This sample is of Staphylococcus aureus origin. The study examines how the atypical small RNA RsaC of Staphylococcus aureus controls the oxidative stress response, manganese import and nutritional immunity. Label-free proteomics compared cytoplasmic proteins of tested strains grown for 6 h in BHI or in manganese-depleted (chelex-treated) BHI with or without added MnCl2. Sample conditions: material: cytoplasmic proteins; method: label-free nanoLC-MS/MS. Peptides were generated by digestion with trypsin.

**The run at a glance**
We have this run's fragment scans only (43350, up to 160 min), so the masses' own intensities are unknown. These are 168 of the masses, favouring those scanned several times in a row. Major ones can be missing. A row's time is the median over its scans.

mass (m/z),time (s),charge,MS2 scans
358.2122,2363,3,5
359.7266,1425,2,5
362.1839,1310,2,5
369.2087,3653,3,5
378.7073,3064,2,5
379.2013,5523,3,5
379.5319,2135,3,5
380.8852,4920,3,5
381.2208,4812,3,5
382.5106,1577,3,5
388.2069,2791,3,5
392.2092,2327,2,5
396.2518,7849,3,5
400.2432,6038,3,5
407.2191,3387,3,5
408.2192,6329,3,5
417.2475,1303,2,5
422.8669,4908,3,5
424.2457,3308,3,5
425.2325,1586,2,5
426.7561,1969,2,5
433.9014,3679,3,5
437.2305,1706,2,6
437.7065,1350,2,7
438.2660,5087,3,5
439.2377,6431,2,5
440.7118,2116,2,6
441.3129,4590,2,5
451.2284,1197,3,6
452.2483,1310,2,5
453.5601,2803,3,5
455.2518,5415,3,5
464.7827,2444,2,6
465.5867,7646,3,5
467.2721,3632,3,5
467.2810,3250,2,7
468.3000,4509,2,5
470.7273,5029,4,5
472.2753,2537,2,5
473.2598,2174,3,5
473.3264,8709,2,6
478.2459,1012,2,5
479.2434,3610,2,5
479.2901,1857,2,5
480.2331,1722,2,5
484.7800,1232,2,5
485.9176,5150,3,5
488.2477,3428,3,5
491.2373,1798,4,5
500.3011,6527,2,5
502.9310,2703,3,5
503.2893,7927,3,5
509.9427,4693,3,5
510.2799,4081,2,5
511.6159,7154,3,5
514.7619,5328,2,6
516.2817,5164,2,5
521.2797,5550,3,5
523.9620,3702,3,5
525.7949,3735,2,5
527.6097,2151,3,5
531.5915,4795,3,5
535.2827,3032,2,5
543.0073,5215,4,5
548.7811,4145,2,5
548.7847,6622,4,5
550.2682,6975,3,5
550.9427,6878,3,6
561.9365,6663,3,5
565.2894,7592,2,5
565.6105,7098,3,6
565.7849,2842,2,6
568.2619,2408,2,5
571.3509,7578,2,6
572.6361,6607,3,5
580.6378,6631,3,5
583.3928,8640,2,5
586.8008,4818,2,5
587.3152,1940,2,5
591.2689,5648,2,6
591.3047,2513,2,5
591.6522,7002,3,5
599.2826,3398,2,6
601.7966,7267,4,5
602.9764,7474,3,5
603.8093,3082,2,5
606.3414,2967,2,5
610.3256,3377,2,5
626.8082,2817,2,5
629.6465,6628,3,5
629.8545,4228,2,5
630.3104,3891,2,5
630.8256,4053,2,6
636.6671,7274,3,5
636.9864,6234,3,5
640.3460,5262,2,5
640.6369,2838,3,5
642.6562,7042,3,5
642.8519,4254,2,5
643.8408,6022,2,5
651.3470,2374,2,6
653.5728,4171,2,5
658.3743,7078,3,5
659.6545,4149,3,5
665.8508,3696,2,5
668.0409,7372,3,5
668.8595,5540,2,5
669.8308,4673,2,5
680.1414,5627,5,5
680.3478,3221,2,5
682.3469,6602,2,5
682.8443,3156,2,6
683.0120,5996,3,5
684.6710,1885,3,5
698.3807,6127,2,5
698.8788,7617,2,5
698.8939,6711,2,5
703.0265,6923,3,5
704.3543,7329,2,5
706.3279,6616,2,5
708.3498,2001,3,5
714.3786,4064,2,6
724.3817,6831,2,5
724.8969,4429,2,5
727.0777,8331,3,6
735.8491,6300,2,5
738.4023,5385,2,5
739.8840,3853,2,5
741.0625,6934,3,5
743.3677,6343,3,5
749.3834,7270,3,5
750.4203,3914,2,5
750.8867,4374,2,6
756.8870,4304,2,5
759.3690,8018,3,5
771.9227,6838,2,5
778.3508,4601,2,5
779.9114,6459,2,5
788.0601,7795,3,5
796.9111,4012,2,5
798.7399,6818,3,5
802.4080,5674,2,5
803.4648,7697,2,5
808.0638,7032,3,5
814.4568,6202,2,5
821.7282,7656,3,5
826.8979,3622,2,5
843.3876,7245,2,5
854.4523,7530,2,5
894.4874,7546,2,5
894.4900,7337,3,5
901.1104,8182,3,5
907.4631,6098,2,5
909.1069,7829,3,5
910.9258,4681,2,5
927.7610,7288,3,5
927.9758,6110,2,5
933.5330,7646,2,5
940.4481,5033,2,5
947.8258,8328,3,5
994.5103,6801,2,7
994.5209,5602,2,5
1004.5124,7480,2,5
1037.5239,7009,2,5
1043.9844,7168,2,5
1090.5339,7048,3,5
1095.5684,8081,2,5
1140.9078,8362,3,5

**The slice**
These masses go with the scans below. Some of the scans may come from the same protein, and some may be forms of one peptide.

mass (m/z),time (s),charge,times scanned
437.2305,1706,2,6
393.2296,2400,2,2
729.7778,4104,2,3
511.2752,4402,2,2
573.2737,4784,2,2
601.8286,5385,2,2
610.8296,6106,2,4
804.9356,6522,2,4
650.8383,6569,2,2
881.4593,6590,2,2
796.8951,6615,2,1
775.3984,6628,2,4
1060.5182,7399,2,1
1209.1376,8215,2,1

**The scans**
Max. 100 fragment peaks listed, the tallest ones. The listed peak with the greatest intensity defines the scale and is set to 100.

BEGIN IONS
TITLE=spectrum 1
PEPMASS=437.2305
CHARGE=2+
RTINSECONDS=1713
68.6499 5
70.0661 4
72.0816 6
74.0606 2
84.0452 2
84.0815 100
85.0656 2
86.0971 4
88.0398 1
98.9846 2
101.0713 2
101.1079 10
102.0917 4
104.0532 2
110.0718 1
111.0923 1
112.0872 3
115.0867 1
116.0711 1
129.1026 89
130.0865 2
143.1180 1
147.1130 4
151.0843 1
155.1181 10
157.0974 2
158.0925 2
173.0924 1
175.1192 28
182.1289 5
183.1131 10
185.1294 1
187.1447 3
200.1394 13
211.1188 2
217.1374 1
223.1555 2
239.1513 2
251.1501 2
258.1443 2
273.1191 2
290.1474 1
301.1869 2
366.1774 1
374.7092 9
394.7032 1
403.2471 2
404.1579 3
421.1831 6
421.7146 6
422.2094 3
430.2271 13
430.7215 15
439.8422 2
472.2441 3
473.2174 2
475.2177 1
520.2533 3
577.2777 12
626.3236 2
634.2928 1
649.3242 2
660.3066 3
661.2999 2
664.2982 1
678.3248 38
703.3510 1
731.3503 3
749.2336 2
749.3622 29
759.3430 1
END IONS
Peptide: none found

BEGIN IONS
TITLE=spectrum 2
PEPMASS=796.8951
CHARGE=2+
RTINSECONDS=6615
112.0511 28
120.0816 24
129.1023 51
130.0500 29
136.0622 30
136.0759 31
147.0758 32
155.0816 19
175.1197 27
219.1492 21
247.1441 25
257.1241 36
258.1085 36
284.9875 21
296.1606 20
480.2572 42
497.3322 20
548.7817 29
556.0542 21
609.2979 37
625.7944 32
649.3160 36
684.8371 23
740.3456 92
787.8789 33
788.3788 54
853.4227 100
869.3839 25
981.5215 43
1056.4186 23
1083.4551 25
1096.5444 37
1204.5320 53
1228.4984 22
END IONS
Peptide: [Gln->pyro-Glu]-QIASNDKLMEFGTR
Chance of being right: 0.90
Protein: NH(3)-dependent NAD(+) synthetase (nadE, A0A380EL27)
What each peak is: {"853.42": "y7", "740.35": "b7", "788.38": "prec-NH3^2", "981.52": "y8", "480.26": "y4", "1096.54": "y9", "609.30": "y5", "649.32": "y11^2", "787.88": "prec-H2O^2", "548.78": "y9^2", "175.12": "y1", "120.08": "immonium F", "684.84": "y12^2", "296.16": "b3"}

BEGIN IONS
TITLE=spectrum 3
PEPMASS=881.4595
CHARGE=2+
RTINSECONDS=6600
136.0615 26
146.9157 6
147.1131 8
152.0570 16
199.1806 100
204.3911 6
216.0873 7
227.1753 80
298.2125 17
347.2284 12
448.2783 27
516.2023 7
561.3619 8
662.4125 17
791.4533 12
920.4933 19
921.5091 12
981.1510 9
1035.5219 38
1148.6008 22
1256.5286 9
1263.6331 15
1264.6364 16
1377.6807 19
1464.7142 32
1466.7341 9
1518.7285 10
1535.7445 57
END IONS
Peptide: IIASNDLDEETITSLK
Chance of being right: 0.99
Protein: NH(3)-dependent NAD(+) synthetase (nadE, A0A380EL27)
What each peak is: {"199.18": "a2", "227.18": "b2", "1535.74": "y14", "1035.52": "y9", "1464.71": "y13", "448.28": "y4", "1148.60": "y10", "920.49": "y8", "1377.68": "y12", "662.41": "y6", "298.21": "b3", "1264.64": "y11 M+1", "1263.63": "y11", "791.45": "y7", "347.23": "y3", "1518.73": "y14-NH3", "147.11": "y1", "561.36": "y5"}

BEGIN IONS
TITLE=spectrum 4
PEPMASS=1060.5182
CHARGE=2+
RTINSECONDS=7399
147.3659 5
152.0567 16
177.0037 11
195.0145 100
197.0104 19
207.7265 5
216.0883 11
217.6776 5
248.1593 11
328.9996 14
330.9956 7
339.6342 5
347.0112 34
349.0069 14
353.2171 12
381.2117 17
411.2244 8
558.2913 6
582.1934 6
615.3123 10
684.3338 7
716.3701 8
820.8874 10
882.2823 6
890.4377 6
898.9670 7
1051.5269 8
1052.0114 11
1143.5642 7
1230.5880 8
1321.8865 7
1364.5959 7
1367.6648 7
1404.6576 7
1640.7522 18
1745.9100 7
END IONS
Peptide: [Gln->pyro-Glu]-QGIVVGTDHSAENITGFYTK
Chance of being right: 0.99
Protein: NH(3)-dependent NAD(+) synthetase (nadE, A0A380EL27)
What each peak is: {"1640.75": "y15", "381.21": "b4", "353.22": "a4", "248.16": "y2", "1052.01": "prec-NH3^2", "820.89": "y15^2", "615.31": "y5", "1230.59": "y11", "1051.53": "prec-H2O^2", "411.22": "y3", "716.37": "y6", "1367.66": "y12", "1143.56": "y10", "1404.66": "b14", "684.33": "y12^2", "890.44": "b9", "558.29": "y4"}

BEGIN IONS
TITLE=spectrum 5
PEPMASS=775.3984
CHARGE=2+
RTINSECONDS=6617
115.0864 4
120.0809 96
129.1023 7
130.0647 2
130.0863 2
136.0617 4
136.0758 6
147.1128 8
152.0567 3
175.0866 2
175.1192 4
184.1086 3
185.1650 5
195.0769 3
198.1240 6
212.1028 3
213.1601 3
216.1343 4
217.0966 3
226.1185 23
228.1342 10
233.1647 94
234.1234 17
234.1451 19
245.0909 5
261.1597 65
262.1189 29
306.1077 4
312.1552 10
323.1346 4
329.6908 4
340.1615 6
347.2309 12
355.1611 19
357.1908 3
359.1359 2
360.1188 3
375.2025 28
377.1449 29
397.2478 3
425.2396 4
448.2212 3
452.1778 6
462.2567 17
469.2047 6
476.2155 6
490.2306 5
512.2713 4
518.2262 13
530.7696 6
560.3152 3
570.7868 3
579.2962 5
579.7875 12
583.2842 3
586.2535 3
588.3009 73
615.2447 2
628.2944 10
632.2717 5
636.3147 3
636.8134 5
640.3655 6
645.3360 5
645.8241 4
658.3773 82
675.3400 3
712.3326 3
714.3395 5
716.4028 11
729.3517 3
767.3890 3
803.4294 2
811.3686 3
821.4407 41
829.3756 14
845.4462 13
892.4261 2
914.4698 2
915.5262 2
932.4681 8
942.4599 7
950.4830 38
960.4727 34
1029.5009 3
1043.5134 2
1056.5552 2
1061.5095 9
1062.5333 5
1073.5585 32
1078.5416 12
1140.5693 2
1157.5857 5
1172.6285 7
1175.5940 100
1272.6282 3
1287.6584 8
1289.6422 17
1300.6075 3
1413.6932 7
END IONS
Peptide: FLNPQEYPVDLSK
Chance of being right: 0.99
Protein: NH(3)-dependent NAD(+) synthetase (nadE, A0A380EL27)
What each peak is: {"1175.59": "y10", "120.08": "immonium F", "233.16": "a2", "658.38": "y6", "588.30": "y10^2", "261.16": "b2", "821.44": "y7", "950.48": "y8", "375.20": "b3", "226.12": "internal-PQ", "234.15": "y2", "355.16": "internal-PQE", "462.26": "y4", "1289.64": "y11", "518.23": "internal-PQEY", "347.23": "y3", "579.79": "y10-NH3^2", "1078.54": "y9", "312.16": "internal-PVD", "228.13": "internal-LN", "1061.51": "y9-NH3", "932.47": "y8-H2O", "147.11": "y1", "129.10": "y1-H2O", "340.16": "internal-NPQ", "530.77": "y9-H2O^2", "469.20": "internal-NPQE", "640.37": "y6-H2O", "198.12": "internal-PQ-CO", "136.08": "immonium Y", "636.81": "y11-NH3^2", "1157.59": "y10-H2O", "579.30": "y10-H2O^2", "512.27": "internal-PVDLS", "425.24": "internal-PVDL", "329.69": "y6^2", "216.13": "y2-H2O", "184.11": "internal-NP-CO", "712.33": "b6-NH3", "357.19": "b3-H2O", "636.31": "y11-H2O^2", "583.28": "b5-NH3", "212.10": "internal-NP", "729.35": "b6", "130.09": "y1-NH3", "803.43": "y7-H2O", "892.43": "b7"}

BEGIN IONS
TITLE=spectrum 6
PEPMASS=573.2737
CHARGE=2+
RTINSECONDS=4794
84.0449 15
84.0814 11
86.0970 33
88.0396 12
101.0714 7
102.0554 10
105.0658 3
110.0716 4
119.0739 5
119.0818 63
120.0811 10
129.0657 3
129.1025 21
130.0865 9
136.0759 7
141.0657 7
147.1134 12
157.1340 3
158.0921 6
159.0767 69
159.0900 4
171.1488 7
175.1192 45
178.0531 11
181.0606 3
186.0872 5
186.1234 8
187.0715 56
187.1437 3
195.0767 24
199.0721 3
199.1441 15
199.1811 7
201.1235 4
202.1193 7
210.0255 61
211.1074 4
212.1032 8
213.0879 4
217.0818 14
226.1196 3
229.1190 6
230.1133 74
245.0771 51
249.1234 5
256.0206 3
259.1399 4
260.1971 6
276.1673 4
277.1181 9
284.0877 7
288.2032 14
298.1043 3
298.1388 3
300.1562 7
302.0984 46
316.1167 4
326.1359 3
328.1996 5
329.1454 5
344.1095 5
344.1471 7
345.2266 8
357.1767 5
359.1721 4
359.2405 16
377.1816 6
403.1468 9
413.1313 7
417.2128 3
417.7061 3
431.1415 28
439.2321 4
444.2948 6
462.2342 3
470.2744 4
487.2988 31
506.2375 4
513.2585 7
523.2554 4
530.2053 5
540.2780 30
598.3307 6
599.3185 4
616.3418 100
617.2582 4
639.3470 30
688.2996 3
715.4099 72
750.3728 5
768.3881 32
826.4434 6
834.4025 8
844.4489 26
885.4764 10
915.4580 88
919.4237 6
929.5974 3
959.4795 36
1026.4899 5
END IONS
Peptide: DADEVEQALR
Chance of being right: 0.99
Protein: NH(3)-dependent NAD(+) synthetase (nadE, A0A380EL27)
What each peak is: {"616.34": "y5", "715.41": "y6", "159.08": "a2", "187.07": "b2", "245.08": "internal-DE", "302.10": "b3", "175.12": "y1", "959.48": "y8", "86.10": "immonium L/I", "487.30": "y4", "431.14": "b4", "844.45": "y7", "359.24": "y3", "84.04": "immonium E-H2O", "217.08": "internal-DE-CO", "288.20": "y2", "88.04": "a1", "102.06": "immonium E", "403.15": "a4", "413.13": "b4-H2O", "284.09": "b3-H2O", "101.07": "immonium Q", "344.15": "internal-DEV", "826.44": "y7-H2O", "598.33": "y5-H2O", "229.12": "internal-EV", "158.09": "y1-NH3", "329.15": "internal-EQA", "530.21": "b5", "357.18": "internal-VEQ", "470.27": "y4-NH3", "599.32": "y5-NH3", "211.11": "internal-EV-H2O", "316.12": "internal-ADE", "201.12": "internal-EV-CO", "326.14": "internal-DEV-H2O", "298.10": "internal-ADE-H2O"}

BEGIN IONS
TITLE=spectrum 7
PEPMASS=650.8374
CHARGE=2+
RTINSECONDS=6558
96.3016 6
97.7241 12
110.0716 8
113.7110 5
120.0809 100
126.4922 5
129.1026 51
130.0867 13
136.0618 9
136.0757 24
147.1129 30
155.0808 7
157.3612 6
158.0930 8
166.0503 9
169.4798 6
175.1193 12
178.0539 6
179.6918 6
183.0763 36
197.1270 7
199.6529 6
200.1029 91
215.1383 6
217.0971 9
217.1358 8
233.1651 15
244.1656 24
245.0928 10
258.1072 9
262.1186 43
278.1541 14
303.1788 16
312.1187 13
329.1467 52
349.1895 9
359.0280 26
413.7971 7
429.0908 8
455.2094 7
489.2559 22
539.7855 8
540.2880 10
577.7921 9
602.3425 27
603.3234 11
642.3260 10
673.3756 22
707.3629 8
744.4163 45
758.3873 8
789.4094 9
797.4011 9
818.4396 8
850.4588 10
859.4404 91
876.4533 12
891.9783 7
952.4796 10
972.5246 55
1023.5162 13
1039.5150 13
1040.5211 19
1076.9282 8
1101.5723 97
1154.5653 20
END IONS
Peptide: AQEIDAALWGAR
Chance of being right: 0.99
Protein: NH(3)-dependent NAD(+) synthetase (nadE, A0A380EL27)
What each peak is: {"1101.57": "y10", "200.10": "b2", "859.44": "y8", "972.52": "y9", "329.15": "b3", "744.42": "y7", "183.08": "b2-NH3", "602.34": "y5", "489.26": "y4", "673.38": "y6", "303.18": "y3", "312.12": "b3-NH3", "175.12": "y1", "642.33": "prec-NH3^2", "258.11": "internal-QE", "158.09": "y1-NH3"}

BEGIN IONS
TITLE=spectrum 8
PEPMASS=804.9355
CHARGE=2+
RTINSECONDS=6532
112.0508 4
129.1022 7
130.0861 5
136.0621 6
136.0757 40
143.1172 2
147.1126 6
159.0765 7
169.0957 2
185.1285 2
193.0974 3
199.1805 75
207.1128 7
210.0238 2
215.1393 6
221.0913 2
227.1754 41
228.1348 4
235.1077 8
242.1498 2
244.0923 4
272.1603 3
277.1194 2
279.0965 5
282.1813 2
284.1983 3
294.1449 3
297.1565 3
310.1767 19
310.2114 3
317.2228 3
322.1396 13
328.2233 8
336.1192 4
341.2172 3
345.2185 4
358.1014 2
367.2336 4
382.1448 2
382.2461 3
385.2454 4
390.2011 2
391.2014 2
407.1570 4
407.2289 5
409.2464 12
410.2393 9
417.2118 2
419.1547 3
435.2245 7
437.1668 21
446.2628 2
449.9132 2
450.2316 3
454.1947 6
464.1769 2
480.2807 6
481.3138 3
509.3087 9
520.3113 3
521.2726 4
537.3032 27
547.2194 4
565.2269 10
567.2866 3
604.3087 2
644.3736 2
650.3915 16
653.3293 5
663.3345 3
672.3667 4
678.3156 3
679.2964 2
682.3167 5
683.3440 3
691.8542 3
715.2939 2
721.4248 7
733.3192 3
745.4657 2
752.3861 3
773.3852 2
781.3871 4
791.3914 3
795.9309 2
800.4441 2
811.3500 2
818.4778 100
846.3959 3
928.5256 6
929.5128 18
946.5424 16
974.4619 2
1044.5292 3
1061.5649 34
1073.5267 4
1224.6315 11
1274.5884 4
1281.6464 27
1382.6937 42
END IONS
Peptide: LITGYDQPALGAVYK
Chance of being right: 0.99
Protein: NH(3)-dependent NAD(+) synthetase (nadE, A0A380EL27)
What each peak is: {"818.48": "y8", "199.18": "a2", "1382.69": "y13", "227.18": "b2", "136.08": "immonium Y", "1061.56": "y10", "537.30": "y5", "1281.65": "y12", "437.17": "internal-TGYD", "310.18": "y2", "929.51": "y9-NH3", "946.54": "y9", "650.39": "y6", "322.14": "internal-TGY", "409.25": "y3", "1224.63": "y11", "509.31": "internal-PALGAV", "410.24": "internal-QPAL", "328.22": "b3", "435.22": "internal-ITGY", "721.42": "y7", "159.08": "internal-TG", "129.10": "y1-H2O", "147.11": "y1", "480.28": "y4", "215.14": "internal-IT", "279.10": "internal-YD", "130.09": "y1-NH3", "385.25": "b4", "244.09": "internal-DQ", "367.23": "b4-H2O", "407.16": "internal-YDQ", "228.13": "internal-GAV", "336.12": "internal-GYD", "1044.53": "y10-NH3", "691.85": "y13^2", "663.33": "b6", "272.16": "internal-ITG", "683.34": "y13-NH3^2", "341.22": "internal-LGAV", "791.39": "b7", "193.10": "internal-GY-CO", "297.16": "internal-QPA", "310.21": "b3-H2O", "795.93": "prec-H2O^2", "464.18": "internal-GYDQ", "282.18": "internal-PAL", "773.39": "b7-H2O", "242.15": "internal-ALG", "169.10": "internal-PA", "185.13": "internal-AL", "221.09": "internal-GY", "604.31": "y11-NH3^2"}

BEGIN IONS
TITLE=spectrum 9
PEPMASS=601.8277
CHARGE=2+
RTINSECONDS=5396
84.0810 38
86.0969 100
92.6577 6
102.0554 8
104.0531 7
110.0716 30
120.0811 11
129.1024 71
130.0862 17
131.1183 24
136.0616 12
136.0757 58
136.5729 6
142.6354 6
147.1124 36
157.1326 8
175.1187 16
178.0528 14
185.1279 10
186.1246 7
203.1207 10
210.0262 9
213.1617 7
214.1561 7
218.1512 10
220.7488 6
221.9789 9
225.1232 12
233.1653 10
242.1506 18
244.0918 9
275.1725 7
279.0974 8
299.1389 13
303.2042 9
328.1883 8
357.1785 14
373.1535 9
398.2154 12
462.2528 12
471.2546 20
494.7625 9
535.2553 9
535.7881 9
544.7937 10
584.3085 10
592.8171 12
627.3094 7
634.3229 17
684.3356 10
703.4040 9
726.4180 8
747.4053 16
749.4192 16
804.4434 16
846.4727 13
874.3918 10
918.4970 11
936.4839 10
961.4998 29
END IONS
Peptide: LQDVIVQEMK
Chance of being right: 0.99
Protein: NH(3)-dependent NAD(+) synthetase (nadE, A0A380EL27)
What each peak is: {"86.10": "immonium L/I", "129.10": "y1-H2O", "84.08": "immonium K-NH3", "147.11": "y1", "961.50": "y8", "242.15": "b2", "130.09": "y1-NH3", "634.32": "y5", "747.41": "y6", "357.18": "b3", "846.47": "y7", "225.12": "b2-NH3", "592.82": "prec-H2O^2", "535.26": "y4", "102.06": "immonium E", "328.19": "internal-DVI", "104.05": "immonium M", "214.16": "a2"}

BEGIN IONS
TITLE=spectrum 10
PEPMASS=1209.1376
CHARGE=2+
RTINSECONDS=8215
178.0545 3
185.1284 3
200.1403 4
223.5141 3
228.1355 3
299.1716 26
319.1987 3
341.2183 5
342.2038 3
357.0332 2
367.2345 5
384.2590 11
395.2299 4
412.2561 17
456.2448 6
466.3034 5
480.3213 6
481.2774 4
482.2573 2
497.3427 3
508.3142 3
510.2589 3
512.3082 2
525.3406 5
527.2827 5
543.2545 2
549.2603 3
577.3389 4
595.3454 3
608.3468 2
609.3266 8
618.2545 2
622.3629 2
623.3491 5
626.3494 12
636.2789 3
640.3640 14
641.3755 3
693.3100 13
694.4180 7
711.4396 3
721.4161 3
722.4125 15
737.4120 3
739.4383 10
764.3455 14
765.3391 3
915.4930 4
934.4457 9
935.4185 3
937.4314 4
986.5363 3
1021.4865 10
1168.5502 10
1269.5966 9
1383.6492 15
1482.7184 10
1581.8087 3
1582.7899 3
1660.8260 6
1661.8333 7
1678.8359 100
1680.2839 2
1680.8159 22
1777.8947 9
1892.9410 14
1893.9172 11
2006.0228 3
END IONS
Peptide: LANLLDVPVVNTFSGIAGSDDTAK
Chance of being right: 0.99
Protein: IolE protein -like protein (NCTC5664_00679, A0A380DNK5)
What each peak is: {"1678.84": "y17", "299.17": "b3", "412.26": "b4", "722.41": "b7-NH3", "1383.65": "y14", "640.36": "b6", "764.35": "y8", "1892.94": "y19", "693.31": "y7", "384.26": "a4", "1021.49": "y11", "1482.72": "y15", "739.44": "b7", "1168.55": "y12", "934.45": "y10", "1269.60": "y13", "1777.89": "y18", "1661.83": "y17-NH3", "1660.83": "y17-H2O", "456.24": "internal-NLLD", "525.34": "b5", "623.35": "b6-NH3", "341.22": "internal-NLL", "395.23": "b4-NH3", "200.14": "y2-H2O", "497.34": "a5", "711.44": "a7", "2006.02": "y20", "319.20": "y3", "508.31": "b5-NH3", "636.28": "y6", "549.26": "y5", "721.42": "b7-H2O", "185.13": "b2", "342.20": "internal-LLD", "228.14": "internal-NL", "622.36": "b6-H2O"}

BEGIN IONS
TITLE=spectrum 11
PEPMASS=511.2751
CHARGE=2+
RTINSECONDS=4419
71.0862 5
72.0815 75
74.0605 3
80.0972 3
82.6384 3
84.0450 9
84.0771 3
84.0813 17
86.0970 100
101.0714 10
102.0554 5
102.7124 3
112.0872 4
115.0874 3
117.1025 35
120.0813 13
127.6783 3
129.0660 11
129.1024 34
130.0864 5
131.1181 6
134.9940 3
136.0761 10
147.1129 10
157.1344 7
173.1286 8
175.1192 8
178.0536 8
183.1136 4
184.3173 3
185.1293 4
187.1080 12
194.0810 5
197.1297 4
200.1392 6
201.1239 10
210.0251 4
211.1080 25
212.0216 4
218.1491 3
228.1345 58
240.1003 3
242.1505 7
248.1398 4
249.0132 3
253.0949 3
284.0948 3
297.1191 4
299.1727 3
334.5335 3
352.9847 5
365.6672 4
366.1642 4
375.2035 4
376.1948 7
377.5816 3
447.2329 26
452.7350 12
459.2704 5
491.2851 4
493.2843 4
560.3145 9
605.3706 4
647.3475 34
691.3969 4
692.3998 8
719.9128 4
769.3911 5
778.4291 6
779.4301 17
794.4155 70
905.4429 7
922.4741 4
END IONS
Peptide: VQFSIASNR
Chance of being right: 0.99
Protein: NH(3)-dependent NAD(+) synthetase (nadE, A0A380EL27)
What each peak is: {"86.10": "immonium L/I", "72.08": "immonium V", "794.42": "y7", "228.13": "b2", "647.35": "y6", "447.23": "y4", "211.11": "b2-NH3", "120.08": "immonium F", "452.74": "y8-H2O^2", "101.07": "immonium Q", "201.12": "internal-SI", "560.31": "y5", "84.05": "immonium Q-NH3", "173.13": "internal-SI-CO", "175.12": "y1", "376.19": "y3", "905.44": "y8-NH3", "157.13": "internal-IA-CO", "200.14": "a2", "185.13": "internal-IA", "375.20": "b3", "922.47": "y8", "183.11": "internal-SI-H2O", "112.09": "immonium R-NH3"}
Probable second peptide in the scan: GALSSLSSVAK, charge 2, m/z 510.29; its peaks: b2 129.07, y1 147.11, y2 218.15, b3 242.15, y5 491.29, y7 691.40, y8 778.43

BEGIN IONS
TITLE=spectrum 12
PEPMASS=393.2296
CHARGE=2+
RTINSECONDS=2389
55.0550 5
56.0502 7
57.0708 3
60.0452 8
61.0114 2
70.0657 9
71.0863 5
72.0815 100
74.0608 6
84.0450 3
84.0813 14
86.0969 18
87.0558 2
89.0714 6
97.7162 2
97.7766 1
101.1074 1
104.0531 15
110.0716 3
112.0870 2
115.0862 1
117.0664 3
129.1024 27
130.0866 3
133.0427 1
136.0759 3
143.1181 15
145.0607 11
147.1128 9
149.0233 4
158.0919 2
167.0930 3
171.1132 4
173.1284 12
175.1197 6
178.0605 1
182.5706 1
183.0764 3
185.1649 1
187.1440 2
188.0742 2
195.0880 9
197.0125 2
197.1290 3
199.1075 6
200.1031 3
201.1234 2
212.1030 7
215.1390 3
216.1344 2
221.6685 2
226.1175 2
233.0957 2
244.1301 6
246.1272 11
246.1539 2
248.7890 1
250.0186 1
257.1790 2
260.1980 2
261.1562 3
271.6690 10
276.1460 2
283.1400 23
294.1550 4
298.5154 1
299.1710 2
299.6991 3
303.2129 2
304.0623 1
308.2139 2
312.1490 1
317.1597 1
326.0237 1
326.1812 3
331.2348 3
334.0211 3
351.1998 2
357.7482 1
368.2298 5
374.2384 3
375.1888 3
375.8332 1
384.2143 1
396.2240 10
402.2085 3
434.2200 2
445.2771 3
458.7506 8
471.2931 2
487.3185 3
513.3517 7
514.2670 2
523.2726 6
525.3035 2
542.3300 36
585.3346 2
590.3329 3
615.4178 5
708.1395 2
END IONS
Peptide: SGVPNAIK
Chance of being right: 0.99
Protein: NH(3)-dependent NAD(+) synthetase (nadE, A0A380EL27)
What each peak is: {"72.08": "immonium V", "542.33": "y5", "129.10": "y1-H2O", "283.14": "internal-PNA", "86.10": "immonium L/I", "84.08": "immonium K-NH3", "145.06": "b2", "271.67": "y5^2", "396.22": "internal-PNAI", "70.07": "immonium P", "147.11": "y1", "60.05": "a1", "212.10": "internal-PN", "244.13": "b3", "331.23": "y3", "130.09": "y1-NH3", "197.13": "internal-VP", "117.07": "a2", "445.28": "y4", "87.06": "immonium N", "260.20": "y2", "226.12": "b3-H2O", "216.13": "a3", "525.30": "y5-NH3", "299.17": "internal-NAI", "101.11": "immonium K"}

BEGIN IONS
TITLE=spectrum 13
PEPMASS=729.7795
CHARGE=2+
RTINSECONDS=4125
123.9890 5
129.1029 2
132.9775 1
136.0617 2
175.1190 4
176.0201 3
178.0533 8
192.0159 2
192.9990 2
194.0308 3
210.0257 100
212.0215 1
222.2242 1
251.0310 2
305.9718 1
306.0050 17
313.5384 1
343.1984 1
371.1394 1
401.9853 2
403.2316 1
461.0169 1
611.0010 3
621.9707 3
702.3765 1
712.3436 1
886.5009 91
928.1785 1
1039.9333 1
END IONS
Peptide: not identified

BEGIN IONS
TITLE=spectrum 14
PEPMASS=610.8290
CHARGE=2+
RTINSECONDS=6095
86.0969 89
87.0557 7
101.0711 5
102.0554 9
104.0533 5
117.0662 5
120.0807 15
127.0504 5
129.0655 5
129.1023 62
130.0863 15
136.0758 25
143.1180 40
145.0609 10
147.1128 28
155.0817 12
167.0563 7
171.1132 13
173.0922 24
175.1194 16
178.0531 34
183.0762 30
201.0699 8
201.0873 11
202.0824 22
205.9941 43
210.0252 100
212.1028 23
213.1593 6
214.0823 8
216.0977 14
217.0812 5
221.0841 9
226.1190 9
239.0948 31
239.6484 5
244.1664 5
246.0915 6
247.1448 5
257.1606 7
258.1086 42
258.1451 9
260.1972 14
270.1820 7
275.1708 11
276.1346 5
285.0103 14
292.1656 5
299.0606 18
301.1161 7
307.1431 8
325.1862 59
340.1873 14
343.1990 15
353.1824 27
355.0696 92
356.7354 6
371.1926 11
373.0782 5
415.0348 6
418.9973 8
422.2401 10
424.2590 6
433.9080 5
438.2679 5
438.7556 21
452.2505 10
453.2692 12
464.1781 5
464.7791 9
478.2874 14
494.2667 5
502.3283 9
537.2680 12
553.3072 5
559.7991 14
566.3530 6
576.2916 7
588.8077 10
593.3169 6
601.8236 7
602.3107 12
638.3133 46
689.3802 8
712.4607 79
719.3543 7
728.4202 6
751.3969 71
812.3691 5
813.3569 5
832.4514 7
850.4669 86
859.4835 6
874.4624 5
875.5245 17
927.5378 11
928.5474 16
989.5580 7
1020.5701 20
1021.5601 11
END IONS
Peptide: EAGIVLTDFQK
Chance of being right: 0.99
Protein: NH(3)-dependent NAD(+) synthetase (nadE, A0A380EL27)
What each peak is: {"86.10": "immonium L/I", "850.47": "y7", "751.40": "y6", "129.10": "y1-H2O", "638.31": "y5", "258.11": "b3", "183.08": "b2-H2O", "147.11": "y1", "353.18": "b4-H2O", "173.09": "a2", "1020.57": "y9", "343.20": "a4", "120.08": "immonium F", "130.09": "y1-NH3", "537.27": "y4", "602.31": "prec-NH3^2", "275.17": "y2", "371.19": "b4", "201.09": "b2", "422.24": "y3", "452.25": "b5-H2O", "258.15": "y2-NH3", "102.06": "a1", "832.45": "y7-H2O", "257.16": "y2-H2O", "601.82": "prec-H2O^2", "270.18": "internal-GIV", "101.07": "immonium Q"}

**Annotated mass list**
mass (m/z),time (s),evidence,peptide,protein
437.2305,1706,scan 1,unassigned,-
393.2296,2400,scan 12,SGVPNAIK,nadE
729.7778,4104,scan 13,unassigned,-
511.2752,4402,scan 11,VQFSIASNR,nadE
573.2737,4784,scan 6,DADEVEQALR,nadE
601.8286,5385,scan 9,LQDVIVQEMK,nadE
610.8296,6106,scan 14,EAGIVLTDFQK,nadE
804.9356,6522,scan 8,LITGYDQPALGAVYK,nadE
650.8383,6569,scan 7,AQEIDAALWGAR,nadE
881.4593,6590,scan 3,IIASNDLDEETITSLK,nadE
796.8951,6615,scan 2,[Gln->pyro-Glu]-QIASNDKLMEFGTR,nadE
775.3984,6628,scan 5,FLNPQEYPVDLSK,nadE
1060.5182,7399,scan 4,[Gln->pyro-Glu]-QGIVVGTDHSAENITGFYTK,nadE
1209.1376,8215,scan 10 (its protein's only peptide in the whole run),LANLLDVPVVNTFSGIAGSDDTAK,IolE protein -like protein (A0A380DNK5) (rests on one peptide)

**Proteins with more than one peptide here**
- Scans 2, 3, 4, 5, 6, 7, 8, 9, 11, 12 and 14: 11 peptides of NH(3)-dependent NAD(+) synthetase (nadE, A0A380EL27). These scans cover residues 49-62, 64-75, 139-146, 188-203, 218-232, 353-365, 392-401, 477-486, 511-521 and 532-560 of its 661 residues.